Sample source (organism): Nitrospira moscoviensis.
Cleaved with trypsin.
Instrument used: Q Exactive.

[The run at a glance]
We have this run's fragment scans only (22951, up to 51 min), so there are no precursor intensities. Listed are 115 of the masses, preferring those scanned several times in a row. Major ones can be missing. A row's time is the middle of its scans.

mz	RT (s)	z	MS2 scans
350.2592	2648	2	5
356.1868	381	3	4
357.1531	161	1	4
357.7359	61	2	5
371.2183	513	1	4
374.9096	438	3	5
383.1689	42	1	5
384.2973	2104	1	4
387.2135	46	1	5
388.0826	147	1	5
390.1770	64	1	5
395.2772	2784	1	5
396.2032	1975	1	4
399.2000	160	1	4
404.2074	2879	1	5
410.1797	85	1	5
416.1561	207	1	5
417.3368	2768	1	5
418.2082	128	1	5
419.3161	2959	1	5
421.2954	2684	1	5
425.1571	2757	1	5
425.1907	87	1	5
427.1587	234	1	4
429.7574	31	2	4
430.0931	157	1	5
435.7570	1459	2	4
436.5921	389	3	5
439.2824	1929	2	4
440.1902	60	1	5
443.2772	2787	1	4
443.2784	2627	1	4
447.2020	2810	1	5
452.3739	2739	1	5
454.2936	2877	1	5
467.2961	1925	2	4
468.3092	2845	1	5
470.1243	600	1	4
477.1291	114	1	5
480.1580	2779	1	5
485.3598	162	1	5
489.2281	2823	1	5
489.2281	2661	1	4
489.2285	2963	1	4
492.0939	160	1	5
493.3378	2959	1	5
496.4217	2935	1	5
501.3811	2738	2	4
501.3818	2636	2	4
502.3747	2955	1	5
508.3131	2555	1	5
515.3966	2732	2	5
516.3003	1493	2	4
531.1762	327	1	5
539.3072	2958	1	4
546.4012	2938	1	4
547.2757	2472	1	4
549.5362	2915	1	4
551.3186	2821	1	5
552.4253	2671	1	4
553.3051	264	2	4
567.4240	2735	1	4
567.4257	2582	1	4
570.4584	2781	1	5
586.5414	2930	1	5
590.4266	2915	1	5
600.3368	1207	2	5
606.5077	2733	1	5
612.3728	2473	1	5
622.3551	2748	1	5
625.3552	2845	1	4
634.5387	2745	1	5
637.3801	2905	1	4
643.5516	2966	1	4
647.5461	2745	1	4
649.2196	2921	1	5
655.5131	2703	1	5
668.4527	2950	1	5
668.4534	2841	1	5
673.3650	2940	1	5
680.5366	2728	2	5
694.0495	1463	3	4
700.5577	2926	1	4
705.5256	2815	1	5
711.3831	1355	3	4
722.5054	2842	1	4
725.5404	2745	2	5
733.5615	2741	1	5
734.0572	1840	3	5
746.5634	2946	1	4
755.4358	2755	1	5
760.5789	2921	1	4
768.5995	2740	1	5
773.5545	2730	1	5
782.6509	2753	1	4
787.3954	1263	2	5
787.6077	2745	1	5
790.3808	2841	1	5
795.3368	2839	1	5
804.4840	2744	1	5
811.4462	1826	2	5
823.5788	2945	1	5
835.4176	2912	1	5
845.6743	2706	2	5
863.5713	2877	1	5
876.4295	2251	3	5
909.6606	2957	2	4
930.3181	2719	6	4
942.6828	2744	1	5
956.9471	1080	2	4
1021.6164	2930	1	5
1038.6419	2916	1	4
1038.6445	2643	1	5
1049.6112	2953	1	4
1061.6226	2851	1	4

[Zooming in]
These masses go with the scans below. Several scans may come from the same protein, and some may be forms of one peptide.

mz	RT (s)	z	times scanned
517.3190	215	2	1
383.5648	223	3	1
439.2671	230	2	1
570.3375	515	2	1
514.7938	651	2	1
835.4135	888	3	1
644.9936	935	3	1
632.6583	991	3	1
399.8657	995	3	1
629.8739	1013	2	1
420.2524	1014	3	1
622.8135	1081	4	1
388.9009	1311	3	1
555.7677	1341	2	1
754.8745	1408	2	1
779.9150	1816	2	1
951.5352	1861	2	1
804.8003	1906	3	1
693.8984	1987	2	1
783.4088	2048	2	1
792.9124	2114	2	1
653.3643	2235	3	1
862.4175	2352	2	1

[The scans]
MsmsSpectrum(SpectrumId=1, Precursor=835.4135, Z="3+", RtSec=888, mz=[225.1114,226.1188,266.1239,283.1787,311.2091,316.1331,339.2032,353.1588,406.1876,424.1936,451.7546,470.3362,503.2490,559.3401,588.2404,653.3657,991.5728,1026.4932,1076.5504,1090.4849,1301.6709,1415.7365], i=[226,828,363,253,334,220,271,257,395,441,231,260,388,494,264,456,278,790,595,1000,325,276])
Putative peptide: AGHSAPAKGDLAPGAIPAM(ox)AGGSPGKDS
How sure: high, 90%
Protein: Uncharacterized protein (NITMOv2_0737, A0A0K2G889)
Identified fragments:
- 226.1188: APG internal
- 266.1239: b3
- 283.1787: PGK internal
- 316.1331: PAM(ox) internal
- 339.2032: LAPG internal
- 353.1588: b4
- 406.1876: y4
- 424.1936: b5
- 503.2490: y5
- 1026.4932: y12-CH4SO
- 1076.5504: b12
- 1090.4849: y12
- 1301.6709: b15

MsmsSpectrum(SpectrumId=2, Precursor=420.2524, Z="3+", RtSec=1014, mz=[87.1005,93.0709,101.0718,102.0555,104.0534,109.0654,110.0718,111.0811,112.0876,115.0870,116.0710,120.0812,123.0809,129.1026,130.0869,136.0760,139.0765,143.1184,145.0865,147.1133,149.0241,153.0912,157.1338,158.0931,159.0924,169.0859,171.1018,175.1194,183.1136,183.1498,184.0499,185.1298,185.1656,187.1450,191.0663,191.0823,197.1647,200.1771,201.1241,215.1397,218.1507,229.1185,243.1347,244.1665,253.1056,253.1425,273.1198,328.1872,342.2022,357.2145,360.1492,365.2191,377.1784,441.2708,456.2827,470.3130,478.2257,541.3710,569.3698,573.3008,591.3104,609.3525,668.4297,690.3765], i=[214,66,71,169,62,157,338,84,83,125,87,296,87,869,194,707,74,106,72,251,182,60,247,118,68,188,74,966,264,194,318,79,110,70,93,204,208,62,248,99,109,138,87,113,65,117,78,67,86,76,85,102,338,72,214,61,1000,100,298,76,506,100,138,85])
Putative peptide: KVEVLVITSDR
How sure: very high, 99%
Protein: ATP synthase gamma chain (atpG, A0A0K2G6Y5)
Identified fragments:
- 102.0555: Imm-E
- 112.0876: Imm-R-NH3
- 158.0931: y1-NH3
- 175.1194: y1
- 200.1771: a2
- 273.1198: y2-NH3
- 328.1872: VEV internal
- 342.2022: EVL internal
- 357.2145: b3
- 360.1492: y3-NH3
- 377.1784: y3
- 441.2708: VEVL internal
- 456.2827: b4
- 478.2257: y4
- 541.3710: a5
- 569.3698: b5
- 573.3008: y5-H2O
- 591.3104: y5
- 668.4297: b6
- 690.3765: y6

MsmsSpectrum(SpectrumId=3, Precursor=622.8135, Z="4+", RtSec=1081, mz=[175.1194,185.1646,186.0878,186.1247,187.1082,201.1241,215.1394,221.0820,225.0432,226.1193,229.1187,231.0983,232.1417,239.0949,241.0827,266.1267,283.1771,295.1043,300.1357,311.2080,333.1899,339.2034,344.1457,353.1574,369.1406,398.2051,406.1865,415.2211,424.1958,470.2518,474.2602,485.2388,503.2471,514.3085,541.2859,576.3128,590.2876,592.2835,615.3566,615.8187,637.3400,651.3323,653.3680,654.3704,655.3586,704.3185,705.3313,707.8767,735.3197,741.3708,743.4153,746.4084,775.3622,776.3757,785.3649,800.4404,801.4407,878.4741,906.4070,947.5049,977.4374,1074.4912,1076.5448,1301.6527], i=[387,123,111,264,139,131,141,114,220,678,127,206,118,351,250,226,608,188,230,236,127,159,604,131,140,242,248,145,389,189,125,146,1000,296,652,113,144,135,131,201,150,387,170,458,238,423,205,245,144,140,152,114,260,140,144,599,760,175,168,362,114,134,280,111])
Compared with scan 1, the neutral mass is about 15.99 Da lighter. Shared peaks include scan 1's b3, b4, b5, b12, b15, y4 and y5. Shifted by that mass: scan 1's y12 to 1074.4912.
Putative peptide: AGHSAPAKGDLAPGAIPAMAGGSPGKDS
How sure: very high, 99%
Protein: Uncharacterized protein (NITMOv2_0737, A0A0K2G889)
Identified fragments:
- 186.0878: AGG internal
- 226.1193: APG internal
- 266.1267: b3
- 283.1771: PGK internal
- 300.1357: PAM internal
- 339.2034: LAPG internal
- 344.1457: y8-NH3++
- 353.1574: b4
- 398.2051: PGKD internal
- 406.1865: y4
- 424.1958: b5
- 485.2388: y5-H2O
- 503.2471: y5
- 590.2876: y6
- 592.2835: b7
- 615.8187: b14++
- 651.3323: b15++
- 704.3185: y8
- 707.8767: b16++
- 775.3622: y9
- 906.4070: y10
- 977.4374: y11
- 1074.4912: y12
- 1076.5448: b12
- 1301.6527: b15
Looks chimeric with: EEQGDASGFFGGATPNKR/3 at m/z 623.29, with y1 175.1194, y4 514.3085, y5 615.3566, y7 743.4153, y8 800.4404, y9 947.5049

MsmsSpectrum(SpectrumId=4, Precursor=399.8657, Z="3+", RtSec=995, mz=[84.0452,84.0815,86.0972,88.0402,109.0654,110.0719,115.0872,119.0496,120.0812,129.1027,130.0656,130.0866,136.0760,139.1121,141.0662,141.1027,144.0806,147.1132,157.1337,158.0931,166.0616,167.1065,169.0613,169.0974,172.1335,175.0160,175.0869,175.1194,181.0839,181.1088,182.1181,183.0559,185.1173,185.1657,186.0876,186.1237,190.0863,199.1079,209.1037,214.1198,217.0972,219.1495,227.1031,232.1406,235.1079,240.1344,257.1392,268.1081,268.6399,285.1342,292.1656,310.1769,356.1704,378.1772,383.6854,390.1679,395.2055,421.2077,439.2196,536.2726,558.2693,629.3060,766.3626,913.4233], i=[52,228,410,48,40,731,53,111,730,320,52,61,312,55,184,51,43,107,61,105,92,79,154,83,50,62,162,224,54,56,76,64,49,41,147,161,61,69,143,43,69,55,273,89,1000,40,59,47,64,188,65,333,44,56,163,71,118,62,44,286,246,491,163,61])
Putative peptide: ANVFHAYYGR
How sure: very high, 99%
Protein: Putative TonB-dependent siderophore receptor (NITMOv2_3447, A0A0K2GG49)
Identified fragments:
- 110.0719: Imm-H
- 120.0812: Imm-F
- 136.0760: Imm-Y
- 158.0931: a2
- 169.0613: b2-NH3
- 175.1194: y1
- 186.0876: b2
- 232.1406: y2
- 356.1704: FHA internal
- 378.1772: y3-NH3
- 383.6854: y6++
- 395.2055: y3
- 558.2693: y4
- 629.3060: y5
- 766.3626: y6
- 913.4233: y7

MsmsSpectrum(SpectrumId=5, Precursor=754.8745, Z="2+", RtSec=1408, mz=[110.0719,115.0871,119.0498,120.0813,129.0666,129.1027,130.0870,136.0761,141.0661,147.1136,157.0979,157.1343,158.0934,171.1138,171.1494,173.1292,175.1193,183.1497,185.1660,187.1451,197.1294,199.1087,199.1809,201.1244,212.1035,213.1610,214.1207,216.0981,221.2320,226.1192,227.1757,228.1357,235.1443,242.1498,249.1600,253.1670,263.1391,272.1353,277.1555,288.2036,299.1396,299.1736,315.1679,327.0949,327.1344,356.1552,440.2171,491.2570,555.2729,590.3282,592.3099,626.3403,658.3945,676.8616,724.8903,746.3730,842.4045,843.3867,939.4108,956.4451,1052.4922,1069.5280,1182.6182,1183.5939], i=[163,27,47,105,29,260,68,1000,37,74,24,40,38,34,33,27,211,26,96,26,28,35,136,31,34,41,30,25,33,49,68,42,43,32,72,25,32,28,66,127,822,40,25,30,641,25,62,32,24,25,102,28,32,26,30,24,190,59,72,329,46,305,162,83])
Putative peptide: YYILNSYTTTNR
How sure: very high, 99%
Protein: Putative TonB-dependent siderophore receptor (NITMOv2_3447, A0A0K2GG49)
Identified fragments:
- 136.0761: Imm-Y
- 158.0934: y1-NH3
- 175.1193: y1
- 199.1809: IL-CO internal
- 216.0981: TN internal
- 227.1757: IL internal
- 228.1357: LN internal
- 249.1600: YI-CO internal
- 272.1353: y2-NH3
- 277.1555: YI internal
- 299.1396: a2
- 315.1679: LNS internal
- 327.1344: b2
- 440.2171: b3
- 491.2570: y4
- 592.3099: y5
- 746.3730: prec-NH3++
- 842.4045: y7
- 939.4108: y8-NH3
- 956.4451: y8
- 1052.4922: y9-NH3
- 1069.5280: y9
- 1182.6182: y10

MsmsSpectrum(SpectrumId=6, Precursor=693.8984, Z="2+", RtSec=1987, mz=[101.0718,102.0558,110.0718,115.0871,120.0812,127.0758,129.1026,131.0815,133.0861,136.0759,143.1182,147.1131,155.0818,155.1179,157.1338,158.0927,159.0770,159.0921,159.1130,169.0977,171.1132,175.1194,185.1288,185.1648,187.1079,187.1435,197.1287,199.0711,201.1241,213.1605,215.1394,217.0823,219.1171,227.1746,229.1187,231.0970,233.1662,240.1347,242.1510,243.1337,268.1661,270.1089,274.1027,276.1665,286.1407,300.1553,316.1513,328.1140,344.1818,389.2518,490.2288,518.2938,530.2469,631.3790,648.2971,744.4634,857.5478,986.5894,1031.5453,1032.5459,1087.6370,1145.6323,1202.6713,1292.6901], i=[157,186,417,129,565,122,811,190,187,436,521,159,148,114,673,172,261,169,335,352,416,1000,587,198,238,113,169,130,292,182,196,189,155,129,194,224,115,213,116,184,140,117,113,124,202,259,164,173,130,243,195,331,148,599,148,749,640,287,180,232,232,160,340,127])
Putative peptide: LADTELLIEITR
How sure: very high, 99%
Protein: Urease subunit alpha (ureC, A0A0K2G9Q9)
Identified fragments:
- 102.0558: Imm-E
- 157.1338: a2
- 158.0927: y1-NH3
- 175.1194: y1
- 185.1288: b2
- 276.1665: y2
- 300.1553: b3
- 344.1818: TEL internal
- 389.2518: y3
- 518.2938: y4
- 530.2469: b5
- 631.3790: y5
- 744.4634: y6
- 857.5478: y7
- 986.5894: y8
- 1087.6370: y9
- 1202.6713: y10

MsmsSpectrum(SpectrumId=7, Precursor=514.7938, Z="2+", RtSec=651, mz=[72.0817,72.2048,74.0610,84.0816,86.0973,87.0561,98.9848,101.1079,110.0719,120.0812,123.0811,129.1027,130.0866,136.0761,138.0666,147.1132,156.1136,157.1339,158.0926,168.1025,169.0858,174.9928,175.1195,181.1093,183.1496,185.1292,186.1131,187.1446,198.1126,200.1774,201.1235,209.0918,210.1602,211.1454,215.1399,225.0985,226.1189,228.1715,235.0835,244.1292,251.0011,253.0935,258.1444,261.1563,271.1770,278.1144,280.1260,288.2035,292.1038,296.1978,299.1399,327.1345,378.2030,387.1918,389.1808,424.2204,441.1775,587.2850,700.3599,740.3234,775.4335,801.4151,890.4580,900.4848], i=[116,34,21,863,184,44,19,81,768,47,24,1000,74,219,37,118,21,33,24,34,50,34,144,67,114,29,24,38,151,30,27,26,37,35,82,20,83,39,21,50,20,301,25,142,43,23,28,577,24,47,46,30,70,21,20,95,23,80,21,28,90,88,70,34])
Putative peptide: KVTLYYNK
How sure: very high, 99%
Protein: ATP synthase gamma chain (atpG, A0A0K2G6Y5)
Identified fragments:
- 72.0817: Imm-V
- 74.0610: Imm-T
- 84.0816: Imm-K-NH3
- 86.0973: Imm-L/I
- 87.0561: Imm-N
- 101.1079: a1
- 129.1027: y1-H2O
- 130.0866: y1-NH3
- 136.0761: Imm-Y
- 147.1132: y1
- 200.1774: a2
- 210.1602: b2-H2O
- 211.1454: b2-NH3
- 228.1715: b2
- 244.1292: y2-NH3
- 261.1563: y2
- 378.2030: TLY internal
- 424.2204: y3
- 441.1775: YYN internal
- 587.2850: y4
- 801.4151: y6
- 900.4848: y7

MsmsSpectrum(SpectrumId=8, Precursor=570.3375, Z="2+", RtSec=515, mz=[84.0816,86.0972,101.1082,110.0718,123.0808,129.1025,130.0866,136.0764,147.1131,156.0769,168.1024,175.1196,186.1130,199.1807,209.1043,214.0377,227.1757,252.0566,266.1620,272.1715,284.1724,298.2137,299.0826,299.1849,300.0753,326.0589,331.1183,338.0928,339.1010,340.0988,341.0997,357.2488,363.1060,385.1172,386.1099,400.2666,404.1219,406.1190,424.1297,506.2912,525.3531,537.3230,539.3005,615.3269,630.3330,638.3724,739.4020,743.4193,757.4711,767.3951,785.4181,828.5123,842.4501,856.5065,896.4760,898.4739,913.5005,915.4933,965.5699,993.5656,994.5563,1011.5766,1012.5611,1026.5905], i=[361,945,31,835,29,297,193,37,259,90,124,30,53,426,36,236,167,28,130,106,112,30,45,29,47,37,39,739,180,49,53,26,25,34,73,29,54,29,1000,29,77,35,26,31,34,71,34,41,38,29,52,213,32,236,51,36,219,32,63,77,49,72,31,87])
Putative peptide: ILAARPYAHK
How sure: very high, 99%
Protein: ATP synthase gamma chain (atpG, A0A0K2G6Y5)
Identified fragments:
- 84.0816: Imm-K-NH3
- 86.0972: Imm-L/I
- 101.1082: Imm-K
- 110.0718: Imm-H
- 129.1025: y1-H2O
- 130.0866: y1-NH3
- 136.0764: Imm-Y
- 147.1131: y1
- 199.1807: a2
- 209.1043: AH internal
- 227.1757: b2
- 266.1620: y2-H2O
- 284.1724: y2
- 298.2137: b3
- 299.1849: AAR internal
- 525.3531: b5
- 615.3269: y5
- 828.5123: a8
- 856.5065: b8
- 896.4760: y8-NH3
- 913.5005: y8
- 965.5699: a9
- 993.5656: b9
- 1026.5905: y9

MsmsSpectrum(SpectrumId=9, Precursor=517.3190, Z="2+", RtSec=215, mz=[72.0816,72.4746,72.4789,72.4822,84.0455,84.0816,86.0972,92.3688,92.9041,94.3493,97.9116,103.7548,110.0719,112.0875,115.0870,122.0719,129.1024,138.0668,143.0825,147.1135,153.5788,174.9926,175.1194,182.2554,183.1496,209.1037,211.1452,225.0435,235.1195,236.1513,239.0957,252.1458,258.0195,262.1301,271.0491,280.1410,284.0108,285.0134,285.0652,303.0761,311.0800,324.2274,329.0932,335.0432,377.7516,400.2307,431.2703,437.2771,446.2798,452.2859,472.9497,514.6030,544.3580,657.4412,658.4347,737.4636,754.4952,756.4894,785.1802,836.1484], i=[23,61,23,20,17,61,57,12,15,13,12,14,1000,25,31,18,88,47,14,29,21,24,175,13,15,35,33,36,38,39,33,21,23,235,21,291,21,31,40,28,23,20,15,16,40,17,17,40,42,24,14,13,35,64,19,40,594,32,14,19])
Putative peptide: AAHPLLQKR
How sure: very high, 99%
Protein: ATP synthase gamma chain (atpG, A0A0K2G6Y5)
Identified fragments:
- 84.0455: Imm-Q-NH3
- 84.0816: Imm-K-NH3
- 86.0972: Imm-L/I
- 110.0719: Imm-H
- 112.0875: Imm-R-NH3
- 115.0870: a2
- 143.0825: b2
- 175.1194: y1
- 183.1496: PL-CO internal
- 209.1037: AH internal
- 211.1452: PL internal
- 235.1195: HP internal
- 252.1458: a3
- 262.1301: b3-H2O
- 280.1410: b3
- 324.2274: PLL internal
- 377.7516: y6++
- 431.2703: y3
- 446.2798: y7++
- 452.2859: PLLQ internal
- 544.3580: y4
- 657.4412: y5
- 737.4636: y6-NH3
- 754.4952: y6

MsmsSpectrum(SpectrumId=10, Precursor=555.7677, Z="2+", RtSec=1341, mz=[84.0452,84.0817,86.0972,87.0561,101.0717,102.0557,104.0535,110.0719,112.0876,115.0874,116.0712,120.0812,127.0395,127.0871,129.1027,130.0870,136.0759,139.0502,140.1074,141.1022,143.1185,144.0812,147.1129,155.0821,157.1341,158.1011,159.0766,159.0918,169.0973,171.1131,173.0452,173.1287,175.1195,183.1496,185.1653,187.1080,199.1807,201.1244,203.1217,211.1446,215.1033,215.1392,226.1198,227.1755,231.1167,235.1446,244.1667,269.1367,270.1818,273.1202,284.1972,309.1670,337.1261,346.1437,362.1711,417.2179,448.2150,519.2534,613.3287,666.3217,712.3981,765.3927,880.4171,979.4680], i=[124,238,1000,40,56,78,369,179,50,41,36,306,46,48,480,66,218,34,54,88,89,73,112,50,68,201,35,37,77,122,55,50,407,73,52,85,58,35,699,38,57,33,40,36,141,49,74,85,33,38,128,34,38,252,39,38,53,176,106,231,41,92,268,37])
Putative peptide: MVDVFASADR
How sure: very high, 99%
Protein: Uncharacterized protein (NITMOv2_4221, A0A0K2GI29)
Identified fragments:
- 104.0535: Imm-M
- 112.0876: Imm-R-NH3
- 120.0812: Imm-F
- 175.1195: y1
- 203.1217: a2
- 231.1167: b2
- 273.1202: y2-NH3
- 346.1437: b3
- 362.1711: DVF internal
- 448.2150: y4
- 519.2534: y5
- 666.3217: y6
- 765.3927: y7
- 880.4171: y8

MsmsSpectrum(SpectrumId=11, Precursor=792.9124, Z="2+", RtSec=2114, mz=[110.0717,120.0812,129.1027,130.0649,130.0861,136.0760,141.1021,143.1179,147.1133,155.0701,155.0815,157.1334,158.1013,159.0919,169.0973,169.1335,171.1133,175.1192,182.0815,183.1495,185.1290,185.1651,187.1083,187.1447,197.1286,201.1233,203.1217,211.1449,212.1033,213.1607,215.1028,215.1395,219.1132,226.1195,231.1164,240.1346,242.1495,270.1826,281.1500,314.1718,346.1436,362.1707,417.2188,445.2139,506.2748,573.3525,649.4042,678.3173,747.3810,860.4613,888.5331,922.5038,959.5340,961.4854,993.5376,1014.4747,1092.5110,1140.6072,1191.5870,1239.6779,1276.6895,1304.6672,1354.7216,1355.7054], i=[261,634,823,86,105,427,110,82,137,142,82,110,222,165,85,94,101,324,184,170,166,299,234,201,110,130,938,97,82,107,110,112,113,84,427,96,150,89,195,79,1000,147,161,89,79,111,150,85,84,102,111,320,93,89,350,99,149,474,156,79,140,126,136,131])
Compared with scan 10, the neutral mass is about 474.29 Da heavier. Recurring here: that scan's b2 and b3. Shifted by that mass: scan 10's y1 to 649.4042 (y5 here), y4 to 922.5038 (y8 here), y5 to 993.5376 (y9 here), y6 to 1140.6072 (y10 here), y7 to 1239.6779 (y11 here).
Putative peptide: MVDVFASADRVIVY
How sure: very high, 99%
Protein: Uncharacterized protein (NITMOv2_4221, A0A0K2GI29)
Identified fragments:
- 120.0812: Imm-F
- 136.0760: Imm-Y
- 182.0815: y1
- 185.1651: VI-CO internal
- 187.1083: VD-CO internal
- 203.1217: a2
- 213.1607: VI internal
- 215.1028: VD internal
- 219.1132: FA internal
- 231.1164: b2
- 281.1500: y2
- 314.1718: VDV internal
- 346.1436: b3
- 362.1707: DVF internal
- 417.2188: a4
- 445.2139: b4
- 649.4042: y5
- 922.5038: y8
- 993.5376: y9
- 1092.5110: b10
- 1140.6072: y10
- 1191.5870: b11
- 1239.6779: y11
- 1304.6672: b12

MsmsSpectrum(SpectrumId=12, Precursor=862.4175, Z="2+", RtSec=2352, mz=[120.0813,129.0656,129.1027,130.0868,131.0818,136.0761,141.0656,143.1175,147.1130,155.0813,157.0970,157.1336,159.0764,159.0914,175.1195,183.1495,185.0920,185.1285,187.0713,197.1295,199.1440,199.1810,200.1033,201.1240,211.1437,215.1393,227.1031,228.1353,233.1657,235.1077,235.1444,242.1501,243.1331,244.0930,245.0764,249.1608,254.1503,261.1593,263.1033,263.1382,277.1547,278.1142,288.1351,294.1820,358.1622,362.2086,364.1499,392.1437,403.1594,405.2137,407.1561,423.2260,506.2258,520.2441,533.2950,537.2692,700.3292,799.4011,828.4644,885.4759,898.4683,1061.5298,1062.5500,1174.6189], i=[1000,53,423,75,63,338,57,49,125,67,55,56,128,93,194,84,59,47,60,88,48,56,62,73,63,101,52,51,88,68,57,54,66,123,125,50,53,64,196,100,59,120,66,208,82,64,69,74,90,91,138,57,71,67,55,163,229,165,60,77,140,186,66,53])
Putative peptide: GTFDELYVVYNEFK
How sure: very high, 99%
Protein: ATP synthase gamma chain (atpG, A0A0K2G6Y5)
Identified fragments:
- 120.0813: Imm-F
- 129.1027: y1-H2O
- 130.0868: y1-NH3
- 131.0818: a2
- 136.0761: Imm-Y
- 141.0656: b2-H2O
- 147.1130: y1
- 159.0764: b2
- 199.1440: VV internal
- 215.1393: EL-CO internal
- 235.1077: FD-CO internal
- 235.1444: YV-CO internal
- 243.1331: EL internal
- 244.0930: NE internal
- 245.0764: DE internal
- 263.1033: FD internal
- 263.1382: YV internal
- 277.1547: y2-NH3
- 278.1142: YN internal
- 288.1351: b3-H2O
- 294.1820: y2
- 358.1622: DEL internal
- 362.2086: YVV internal
- 364.1499: TFD internal
- 392.1437: FDE internal
- 403.1594: b4-H2O
- 405.2137: y3-H2O
- 407.1561: YNE internal
- 423.2260: y3
- 506.2258: VYNE internal
- 520.2441: y4-NH3
- 537.2692: y4
- 700.3292: y5
- 799.4011: y6
- 898.4683: y7
- 1061.5298: y8
- 1174.6189: y9

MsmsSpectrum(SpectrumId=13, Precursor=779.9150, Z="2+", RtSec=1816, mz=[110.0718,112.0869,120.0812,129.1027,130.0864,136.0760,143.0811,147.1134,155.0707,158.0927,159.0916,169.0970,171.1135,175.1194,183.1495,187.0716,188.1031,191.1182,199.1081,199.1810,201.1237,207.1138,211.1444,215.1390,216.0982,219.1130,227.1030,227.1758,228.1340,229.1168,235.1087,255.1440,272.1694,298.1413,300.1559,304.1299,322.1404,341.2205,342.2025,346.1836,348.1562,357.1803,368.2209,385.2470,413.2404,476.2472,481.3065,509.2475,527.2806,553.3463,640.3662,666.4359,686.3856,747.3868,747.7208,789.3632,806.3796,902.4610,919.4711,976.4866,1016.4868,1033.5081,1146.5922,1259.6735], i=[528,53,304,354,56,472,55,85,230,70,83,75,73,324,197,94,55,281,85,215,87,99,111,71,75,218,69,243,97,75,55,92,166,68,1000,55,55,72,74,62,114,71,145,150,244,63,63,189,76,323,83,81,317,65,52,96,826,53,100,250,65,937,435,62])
Putative peptide: ADILLGGLPAEYGNR
How sure: very high, 99%
Protein: Putative TonB-dependent siderophore receptor (NITMOv2_3447, A0A0K2GG49)
Identified fragments:
- 112.0869: Imm-R-NH3
- 136.0760: Imm-Y
- 158.0927: y1-NH3
- 169.0970: PA internal
- 171.1135: LG internal
- 175.1194: y1
- 183.1495: LP-CO internal
- 187.0716: b2
- 199.1810: IL-CO internal
- 201.1237: DI-CO internal
- 211.1444: LP internal
- 227.1758: IL internal
- 228.1340: LGG internal
- 229.1168: DI internal
- 298.1413: PAE internal
- 300.1559: b3
- 341.2205: LLGG internal
- 342.2025: DIL internal
- 346.1836: y3
- 385.2470: a4
- 413.2404: b4
- 509.2475: y4
- 640.3662: b7
- 806.3796: y7
- 919.4711: y8
- 976.4866: y9
- 1016.4868: y10-NH3
- 1033.5081: y10
- 1146.5922: y11
- 1259.6735: y12

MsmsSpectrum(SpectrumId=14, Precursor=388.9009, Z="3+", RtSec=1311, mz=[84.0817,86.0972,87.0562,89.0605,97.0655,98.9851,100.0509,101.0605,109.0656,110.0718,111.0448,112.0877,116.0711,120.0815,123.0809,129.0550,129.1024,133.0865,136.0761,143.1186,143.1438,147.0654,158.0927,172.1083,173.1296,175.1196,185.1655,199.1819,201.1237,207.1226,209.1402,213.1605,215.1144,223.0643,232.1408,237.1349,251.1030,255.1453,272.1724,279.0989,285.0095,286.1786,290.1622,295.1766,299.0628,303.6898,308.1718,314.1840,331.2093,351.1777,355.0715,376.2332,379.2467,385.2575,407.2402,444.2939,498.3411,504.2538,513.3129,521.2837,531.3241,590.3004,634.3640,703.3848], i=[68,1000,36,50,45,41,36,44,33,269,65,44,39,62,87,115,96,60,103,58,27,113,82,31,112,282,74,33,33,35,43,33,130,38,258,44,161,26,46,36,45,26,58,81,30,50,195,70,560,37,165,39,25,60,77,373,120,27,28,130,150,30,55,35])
Putative peptide: GLHVNLSIVGR
How sure: very high, 99%
Protein: ATP synthase gamma chain (atpG, A0A0K2G6Y5)
Identified fragments:
- 86.0972: Imm-L/I
- 87.0562: Imm-N
- 110.0718: Imm-H
- 112.0877: Imm-R-NH3
- 143.1186: a2
- 158.0927: y1-NH3
- 173.1296: LS-CO internal
- 175.1196: y1
- 185.1655: IV-CO internal
- 201.1237: LS internal
- 209.1402: HV-CO internal
- 213.1605: IV internal
- 215.1144: y2-NH3
- 232.1408: y2
- 237.1349: HV internal
- 290.1622: b3-H2O
- 308.1718: b3
- 314.1840: y3-NH3
- 331.2093: y3
- 351.1777: HVN internal
- 379.2467: a4
- 407.2402: b4
- 444.2939: y4
- 504.2538: b5-NH3
- 513.3129: y5-H2O
- 521.2837: b5
- 531.3241: y5
- 634.3640: b6
- 703.3848: b7-H2O

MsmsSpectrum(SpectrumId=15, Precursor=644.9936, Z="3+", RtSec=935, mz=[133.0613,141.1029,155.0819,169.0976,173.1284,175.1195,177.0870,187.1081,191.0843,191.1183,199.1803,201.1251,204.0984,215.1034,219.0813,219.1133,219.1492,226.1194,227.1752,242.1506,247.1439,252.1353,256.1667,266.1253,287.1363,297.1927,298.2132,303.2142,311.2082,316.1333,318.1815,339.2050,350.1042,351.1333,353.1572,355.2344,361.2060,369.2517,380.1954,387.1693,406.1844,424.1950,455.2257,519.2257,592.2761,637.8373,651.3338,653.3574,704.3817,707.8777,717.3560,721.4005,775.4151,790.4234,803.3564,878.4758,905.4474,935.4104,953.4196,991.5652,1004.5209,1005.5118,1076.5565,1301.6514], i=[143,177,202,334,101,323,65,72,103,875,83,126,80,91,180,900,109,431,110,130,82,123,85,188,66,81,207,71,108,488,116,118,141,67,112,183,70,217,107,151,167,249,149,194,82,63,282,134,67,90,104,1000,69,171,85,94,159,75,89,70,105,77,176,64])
Against scan 1, the neutral mass is about 571.26 Da lighter. Shared peaks include scan 1's b3, b4, b5, b12 and b15. Moved by the same mass: scan 1's y12 to 519.2257 (y6 here).
Putative peptide: AGHSAPAKGDLAPGAIPAM(ox)AGG
How sure: very high, 99%
Protein: Uncharacterized protein (NITMOv2_0737, A0A0K2G889)
Identified fragments:
- 133.0613: y2
- 204.0984: y3
- 266.1253: b3
- 287.1363: y4-CH4SO
- 351.1333: y4
- 353.1572: b4
- 380.1954: b9-H2O++
- 406.1844: b5-H2O
- 424.1950: b5
- 455.2257: y6-CH4SO
- 519.2257: y6
- 651.3338: b15++
- 707.8777: b16++
- 1005.5118: b11
- 1076.5565: b12
- 1301.6514: b15

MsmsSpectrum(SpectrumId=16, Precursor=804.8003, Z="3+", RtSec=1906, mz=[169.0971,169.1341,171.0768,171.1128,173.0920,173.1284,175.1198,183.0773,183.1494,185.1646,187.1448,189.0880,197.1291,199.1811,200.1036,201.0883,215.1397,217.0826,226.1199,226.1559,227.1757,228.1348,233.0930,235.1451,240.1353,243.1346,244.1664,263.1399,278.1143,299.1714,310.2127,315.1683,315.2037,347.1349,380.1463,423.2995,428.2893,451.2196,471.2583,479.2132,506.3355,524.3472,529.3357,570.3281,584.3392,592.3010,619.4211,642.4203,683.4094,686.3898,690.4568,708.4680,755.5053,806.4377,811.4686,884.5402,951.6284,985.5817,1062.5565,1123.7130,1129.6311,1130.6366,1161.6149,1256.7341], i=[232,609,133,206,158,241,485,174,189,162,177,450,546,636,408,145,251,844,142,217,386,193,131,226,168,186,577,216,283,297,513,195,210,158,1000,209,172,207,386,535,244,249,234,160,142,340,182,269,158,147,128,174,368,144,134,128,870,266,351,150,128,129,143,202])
Putative peptide: SEYVIVKGDAVQATPVILTLAPK
How sure: very high, 99%
Protein: Putative TonB-dependent siderophore receptor (NITMOv2_3447, A0A0K2GG49)
Identified fragments:
- 189.0880: a2
- 217.0826: b2
- 226.1559: y2-H2O
- 244.1664: y2
- 299.1714: AVQ internal
- 310.2127: PVI internal
- 315.2037: y3
- 380.1463: b3
- 423.2995: PVIL internal
- 428.2893: y4
- 451.2196: a4
- 479.2132: b4
- 524.3472: PVILT internal
- 529.3357: y5
- 592.3010: b5
- 642.4203: y6
- 755.5053: y7
- 951.6284: y9
- 1062.5565: b10
- 1123.7130: y11
- 1161.6149: b11

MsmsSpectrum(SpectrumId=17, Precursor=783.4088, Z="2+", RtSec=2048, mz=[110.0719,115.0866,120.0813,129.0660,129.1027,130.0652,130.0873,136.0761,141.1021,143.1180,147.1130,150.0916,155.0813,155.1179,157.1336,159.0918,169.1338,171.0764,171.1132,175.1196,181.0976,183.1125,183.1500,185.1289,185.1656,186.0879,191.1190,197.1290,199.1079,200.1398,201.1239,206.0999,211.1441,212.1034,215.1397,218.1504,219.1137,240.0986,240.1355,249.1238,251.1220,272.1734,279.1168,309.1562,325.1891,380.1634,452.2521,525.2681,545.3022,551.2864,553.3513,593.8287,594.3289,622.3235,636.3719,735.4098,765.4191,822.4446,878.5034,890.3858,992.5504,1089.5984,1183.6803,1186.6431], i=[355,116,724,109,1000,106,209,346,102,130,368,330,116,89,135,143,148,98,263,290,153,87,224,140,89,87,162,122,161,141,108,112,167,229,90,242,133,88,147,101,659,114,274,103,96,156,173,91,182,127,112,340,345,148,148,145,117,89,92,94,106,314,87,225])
Putative peptide: MFTPPNLEAISFAK
How sure: very high, 99%
Protein: Putative TonB-dependent siderophore receptor (NITMOv2_3447, A0A0K2GG49)
Identified fragments:
- 120.0813: Imm-F
- 129.1027: y1-H2O
- 130.0873: y1-NH3
- 147.1130: y1
- 200.1398: y2-H2O
- 201.1239: y2-NH3
- 218.1504: y2
- 251.1220: a2
- 279.1168: b2
- 309.1562: PPN internal
- 325.1891: PNL internal
- 380.1634: b3
- 452.2521: y4
- 525.2681: PNLEA internal
- 545.3022: y10++
- 551.2864: PPNLE internal
- 593.8287: y11++
- 594.3289: y11++ M+1
- 622.3235: PPNLEA internal
- 636.3719: y6
- 765.4191: y7
- 878.5034: y8
- 992.5504: y9
- 1089.5984: y10
- 1186.6431: y11

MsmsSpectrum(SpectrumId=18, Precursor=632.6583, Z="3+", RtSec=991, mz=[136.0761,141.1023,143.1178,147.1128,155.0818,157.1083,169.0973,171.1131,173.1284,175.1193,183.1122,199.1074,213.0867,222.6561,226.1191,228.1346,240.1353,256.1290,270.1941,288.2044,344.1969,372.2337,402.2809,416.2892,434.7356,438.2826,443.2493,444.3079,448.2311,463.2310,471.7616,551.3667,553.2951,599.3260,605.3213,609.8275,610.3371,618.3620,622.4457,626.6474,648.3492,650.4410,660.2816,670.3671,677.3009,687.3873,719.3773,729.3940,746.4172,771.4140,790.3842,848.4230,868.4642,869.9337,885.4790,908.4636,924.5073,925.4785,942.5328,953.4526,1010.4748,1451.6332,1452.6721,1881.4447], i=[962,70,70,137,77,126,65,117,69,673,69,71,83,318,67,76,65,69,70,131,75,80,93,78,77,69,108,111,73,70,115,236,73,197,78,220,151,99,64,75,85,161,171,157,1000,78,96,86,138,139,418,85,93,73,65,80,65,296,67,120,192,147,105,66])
Putative peptide: RQYNDLYGPTAGDRIR picked at isotope +1
How sure: very high, 99%
Protein: Urease subunit alpha (ureC, A0A0K2G9Q9)
Identified fragments:
- 136.0761: Imm-Y
- 155.0818: GP internal
- 157.1083: y1-H2O
- 171.1131: PT-CO internal
- 175.1193: y1
- 199.1074: PT internal
- 222.6561: y3++
- 256.1290: GPT internal
- 270.1941: y2-H2O
- 288.2044: y2
- 344.1969: y6++
- 434.7356: y8-NH3++
- 443.2493: y8++
- 444.3079: y3
- 448.2311: b3
- 471.7616: y9++
- 553.2951: y10++
- 599.3260: y5-NH3
- 609.8275: y11++
- 626.6474: prec-NH3+++
- 660.2816: b5-NH3
- 670.3671: y6-NH3
- 677.3009: b5
- 687.3873: y6
- 771.4140: y7-NH3
- 790.3842: b6
- 868.4642: y8-NH3
- 869.9337: y15++
- 885.4790: y8
- 924.5073: y9-H2O
- 925.4785: y9-NH3
- 953.4526: b7
- 1010.4748: b8
- 1451.6332: b13

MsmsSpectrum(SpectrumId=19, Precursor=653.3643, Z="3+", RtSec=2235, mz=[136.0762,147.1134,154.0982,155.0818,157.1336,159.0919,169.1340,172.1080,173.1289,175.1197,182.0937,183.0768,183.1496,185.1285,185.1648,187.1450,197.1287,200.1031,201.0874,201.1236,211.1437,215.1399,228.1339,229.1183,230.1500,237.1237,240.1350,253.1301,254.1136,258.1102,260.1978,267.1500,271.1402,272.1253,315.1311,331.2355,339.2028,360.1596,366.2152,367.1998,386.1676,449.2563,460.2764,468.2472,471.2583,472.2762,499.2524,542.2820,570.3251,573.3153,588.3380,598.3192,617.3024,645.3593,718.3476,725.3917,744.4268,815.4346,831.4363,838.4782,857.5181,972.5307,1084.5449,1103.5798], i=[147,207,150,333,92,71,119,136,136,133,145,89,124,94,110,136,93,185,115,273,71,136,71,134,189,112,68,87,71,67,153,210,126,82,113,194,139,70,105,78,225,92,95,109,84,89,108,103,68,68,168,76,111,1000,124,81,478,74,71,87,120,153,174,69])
Putative peptide: QAAITKELMDIVGGAEALK
How sure: very high, 99%
Protein: ATP synthase gamma chain (atpG, A0A0K2G6Y5)
Identified fragments:
- 147.1134: y1
- 157.1336: AI-CO internal
- 172.1080: a2
- 182.0937: b2-H2O
- 183.0768: b2-NH3
- 185.1285: AI internal
- 187.1450: IT-CO internal
- 197.1287: IT-H2O internal
- 200.1031: b2
- 201.0874: AE internal
- 201.1236: DI-CO internal
- 215.1399: IT internal
- 229.1183: DI internal
- 230.1500: TK internal
- 253.1301: b3-H2O
- 254.1136: b3-NH3
- 258.1102: GAE internal
- 260.1978: y2
- 271.1402: b3
- 272.1253: AEA internal
- 315.1311: GGAE internal
- 331.2355: y3
- 360.1596: LMD internal
- 366.2152: b4-H2O
- 367.1998: b4-NH3
- 460.2764: y4
- 468.2472: b5-NH3
- 472.2762: ITKE internal
- 542.2820: b10-H2O++
- 570.3251: y6-H2O
- 588.3380: y6
- 645.3593: y7
- 725.3917: b7-NH3
- 744.4268: y8
- 838.4782: b8-NH3
- 857.5181: y9
- 972.5307: y10
- 1084.5449: b10-NH3
- 1103.5798: y11

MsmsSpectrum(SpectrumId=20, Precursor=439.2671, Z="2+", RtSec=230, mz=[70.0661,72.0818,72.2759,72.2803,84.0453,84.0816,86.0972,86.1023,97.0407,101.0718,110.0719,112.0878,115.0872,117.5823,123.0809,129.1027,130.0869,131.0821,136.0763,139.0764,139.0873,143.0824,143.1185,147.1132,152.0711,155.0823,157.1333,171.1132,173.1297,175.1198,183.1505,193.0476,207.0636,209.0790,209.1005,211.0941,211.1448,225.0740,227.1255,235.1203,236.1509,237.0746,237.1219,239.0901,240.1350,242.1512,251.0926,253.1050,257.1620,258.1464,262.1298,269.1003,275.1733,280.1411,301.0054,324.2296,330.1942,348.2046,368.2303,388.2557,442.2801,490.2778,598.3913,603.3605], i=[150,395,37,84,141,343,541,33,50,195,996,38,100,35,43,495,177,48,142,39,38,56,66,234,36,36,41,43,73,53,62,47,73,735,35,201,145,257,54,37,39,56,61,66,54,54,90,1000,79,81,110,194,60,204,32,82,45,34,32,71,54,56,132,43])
Relative to scan 9, the neutral mass is about 156.10 Da lighter. Shared peaks include scan 9's b2 and b3. Shifted by that mass, divided by the ion's charge: that scan's y3 to 275.1733 (y2 here), y4 to 388.2557 (y3 here), y6 to 598.3913 (y5 here), y7++ to 368.2303 (y6++ here).
Putative peptide: AAHPLLQK
How sure: very high, 99%
Protein: ATP synthase gamma chain (atpG, A0A0K2G6Y5)
Identified fragments:
- 70.0661: Imm-P
- 84.0453: Imm-Q-NH3
- 84.0816: Imm-K-NH3
- 86.0972: Imm-L/I
- 101.0718: Imm-Q
- 110.0719: Imm-H
- 115.0872: a2
- 129.1027: y1-H2O
- 130.0869: y1-NH3
- 143.0824: b2
- 147.1132: y1
- 257.1620: y2-H2O
- 258.1464: y2-NH3
- 262.1298: b3-H2O
- 275.1733: y2
- 280.1411: b3
- 324.2296: PLL internal
- 348.2046: HPL internal
- 368.2303: y6++
- 388.2557: y3
- 490.2778: b5
- 598.3913: y5
- 603.3605: b6

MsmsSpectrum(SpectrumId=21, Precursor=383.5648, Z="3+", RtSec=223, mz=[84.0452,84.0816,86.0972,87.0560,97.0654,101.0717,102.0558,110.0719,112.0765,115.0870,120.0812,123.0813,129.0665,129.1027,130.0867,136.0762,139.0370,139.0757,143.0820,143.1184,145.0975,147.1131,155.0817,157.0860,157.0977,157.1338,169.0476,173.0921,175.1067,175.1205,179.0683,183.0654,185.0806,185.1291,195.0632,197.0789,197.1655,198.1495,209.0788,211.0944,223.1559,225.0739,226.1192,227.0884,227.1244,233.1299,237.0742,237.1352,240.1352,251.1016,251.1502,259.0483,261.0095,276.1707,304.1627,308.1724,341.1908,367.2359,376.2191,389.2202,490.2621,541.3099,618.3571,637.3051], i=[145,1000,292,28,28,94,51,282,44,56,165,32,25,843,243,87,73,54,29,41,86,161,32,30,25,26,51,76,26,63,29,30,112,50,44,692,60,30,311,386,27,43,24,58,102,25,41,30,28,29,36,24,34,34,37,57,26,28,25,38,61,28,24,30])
Putative peptide: KIAAFKNTQK
How sure: high, 90%
Protein: ATP synthase gamma chain (atpG, A0A0K2G6Y5)
Identified fragments:
- 84.0452: Imm-Q-NH3
- 84.0816: Imm-K-NH3
- 86.0972: Imm-L/I
- 87.0560: Imm-N
- 101.0717: Imm-Q
- 120.0812: Imm-F
- 129.1027: y1-H2O
- 130.0867: y1-NH3
- 147.1131: y1
- 367.2359: b4-NH3
- 376.2191: y3
- 490.2621: y4
- 618.3571: y5

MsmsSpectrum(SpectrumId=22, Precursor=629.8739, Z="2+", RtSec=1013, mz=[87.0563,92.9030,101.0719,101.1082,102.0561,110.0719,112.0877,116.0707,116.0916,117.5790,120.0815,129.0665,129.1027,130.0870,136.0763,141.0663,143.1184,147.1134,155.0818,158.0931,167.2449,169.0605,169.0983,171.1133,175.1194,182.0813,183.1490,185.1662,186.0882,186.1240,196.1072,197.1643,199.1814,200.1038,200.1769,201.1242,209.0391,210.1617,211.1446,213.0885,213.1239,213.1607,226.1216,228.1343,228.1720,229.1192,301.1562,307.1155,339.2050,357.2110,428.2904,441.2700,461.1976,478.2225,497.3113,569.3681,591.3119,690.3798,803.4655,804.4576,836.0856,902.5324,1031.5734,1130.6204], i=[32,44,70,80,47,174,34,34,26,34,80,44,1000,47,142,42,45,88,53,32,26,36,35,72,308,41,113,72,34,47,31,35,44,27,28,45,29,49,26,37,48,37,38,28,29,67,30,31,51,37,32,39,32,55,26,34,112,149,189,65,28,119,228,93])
Same neutral mass as scan 2, at another charge and at about the same time. The peaks in common include scan 2's b3, b5, y1, y4, y5 and y6.
Putative peptide: KVEVLVITSDR
How sure: very high, 99%
Protein: ATP synthase gamma chain (atpG, A0A0K2G6Y5)
Identified fragments:
- 101.1082: a1
- 102.0561: Imm-E
- 112.0877: Imm-R-NH3
- 158.0931: y1-NH3
- 175.1194: y1
- 200.1769: a2
- 210.1617: b2-H2O
- 211.1446: b2-NH3
- 228.1720: b2
- 339.2050: b3-H2O
- 357.2110: b3
- 441.2700: VEVL internal
- 461.1976: y4-NH3
- 478.2225: y4
- 569.3681: b5
- 591.3119: y5
- 690.3798: y6
- 803.4655: y7
- 902.5324: y8
- 1031.5734: y9

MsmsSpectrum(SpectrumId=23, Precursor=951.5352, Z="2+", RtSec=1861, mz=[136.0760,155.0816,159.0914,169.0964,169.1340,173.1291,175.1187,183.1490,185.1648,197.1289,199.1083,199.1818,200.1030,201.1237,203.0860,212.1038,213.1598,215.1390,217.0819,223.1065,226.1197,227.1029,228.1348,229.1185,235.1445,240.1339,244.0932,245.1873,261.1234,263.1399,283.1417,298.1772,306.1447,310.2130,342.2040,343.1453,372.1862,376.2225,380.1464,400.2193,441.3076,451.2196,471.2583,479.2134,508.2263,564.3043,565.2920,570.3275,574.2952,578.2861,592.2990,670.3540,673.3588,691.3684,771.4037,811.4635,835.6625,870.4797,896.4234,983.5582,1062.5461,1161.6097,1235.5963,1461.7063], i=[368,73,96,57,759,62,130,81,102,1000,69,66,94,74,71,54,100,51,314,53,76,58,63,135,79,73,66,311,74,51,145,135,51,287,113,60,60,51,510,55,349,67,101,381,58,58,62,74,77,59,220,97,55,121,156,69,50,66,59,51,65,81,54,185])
Against scan 16, the neutral mass is about 510.32 Da lighter. Recurring here: that scan's b2, b3, b4, b5, b10 and b11. Shifted by that mass: that scan's y7 to 245.1873 (y2 here), y9 to 441.3076 (y4 here).
Putative peptide: SEYVIVKGDAVQATPVIL
How sure: very high, 99%
Protein: Putative TonB-dependent siderophore receptor (NITMOv2_3447, A0A0K2GG49)
Identified fragments:
- 136.0760: Imm-Y
- 217.0819: b2
- 244.0932: GDA internal
- 245.1873: y2
- 298.1772: TPV internal
- 310.2130: PVI internal
- 372.1862: KGDA internal
- 376.2225: YVI internal
- 380.1464: b3
- 400.2193: VKGD internal
- 441.3076: y4
- 451.2196: a4
- 479.2134: b4
- 564.3043: a5
- 592.2990: b5
- 673.3588: b6-H2O
- 691.3684: b6
- 771.4037: b15-NH3++
- 1062.5461: b10
- 1161.6097: b11

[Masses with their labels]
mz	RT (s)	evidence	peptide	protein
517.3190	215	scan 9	AAHPLLQKR	atpG
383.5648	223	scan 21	KIAAFKNTQK	atpG
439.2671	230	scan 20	AAHPLLQK	atpG
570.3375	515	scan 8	ILAARPYAHK	atpG
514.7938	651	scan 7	KVTLYYNK	atpG
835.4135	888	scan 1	AGHSAPAKGDLAPGAIPAM(ox)AGGSPGKDS	Uncharacterized protein (A0A0K2G889)
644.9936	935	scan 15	AGHSAPAKGDLAPGAIPAM(ox)AGG	Uncharacterized protein (A0A0K2G889)
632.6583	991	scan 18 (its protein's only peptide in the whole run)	RQYNDLYGPTAGDRIR picked at isotope +1	ureC (rests on one peptide)
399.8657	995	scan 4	ANVFHAYYGR	Putative TonB-dependent siderophore receptor (A0A0K2GG49)
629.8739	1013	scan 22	KVEVLVITSDR	atpG
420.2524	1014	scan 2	KVEVLVITSDR	atpG
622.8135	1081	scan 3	AGHSAPAKGDLAPGAIPAMAGGSPGKDS	Uncharacterized protein (A0A0K2G889)
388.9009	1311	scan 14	GLHVNLSIVGR	atpG
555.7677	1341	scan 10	MVDVFASADR	Uncharacterized protein (A0A0K2GI29)
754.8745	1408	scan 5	YYILNSYTTTNR	Putative TonB-dependent siderophore receptor (A0A0K2GG49)
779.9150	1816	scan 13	ADILLGGLPAEYGNR	Putative TonB-dependent siderophore receptor (A0A0K2GG49)
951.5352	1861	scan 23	SEYVIVKGDAVQATPVIL	Putative TonB-dependent siderophore receptor (A0A0K2GG49)
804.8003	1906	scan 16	SEYVIVKGDAVQATPVILTLAPK	Putative TonB-dependent siderophore receptor (A0A0K2GG49)
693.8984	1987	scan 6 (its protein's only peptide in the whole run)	LADTELLIEITR	ureC (rests on one peptide)
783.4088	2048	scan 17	MFTPPNLEAISFAK	Putative TonB-dependent siderophore receptor (A0A0K2GG49)
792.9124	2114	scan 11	MVDVFASADRVIVY	Uncharacterized protein (A0A0K2GI29)
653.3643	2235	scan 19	QAAITKELMDIVGGAEALK	atpG
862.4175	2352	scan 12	GTFDELYVVYNEFK	atpG

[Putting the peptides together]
- Scans 1, 3 and 15: 2 peptides of Uncharacterized protein (NITMOv2_0737, A0A0K2G889). These scans cover residues 584-611 of its 611 residues.
- Scans 2, 7, 8, 9, 12, 14, 19, 20, 21 and 22: 9 peptides of ATP synthase gamma chain (atpG, A0A0K2G6Y5). These scans cover residues 10-19, 39-48, 63-71, 75-85, 110-120, 163-176, 264-271 and 274-292 of its 292 residues.
- Scans 4, 5, 13, 16, 17 and 23: 6 peptides of Putative TonB-dependent siderophore receptor (NITMOv2_3447, A0A0K2GG49). These scans cover residues 100-122, 219-233, 279-290 and 542-565 of its 807 residues.
- Scans 6 and 18: 2 peptides of Urease subunit alpha (ureC, A0A0K2G9Q9). These scans cover residues 6-33 of its 575 residues.
- Scans 10 and 11: 2 peptides of Uncharacterized protein (NITMOv2_4221, A0A0K2GI29). These scans cover residues 168-181 of its 181 residues.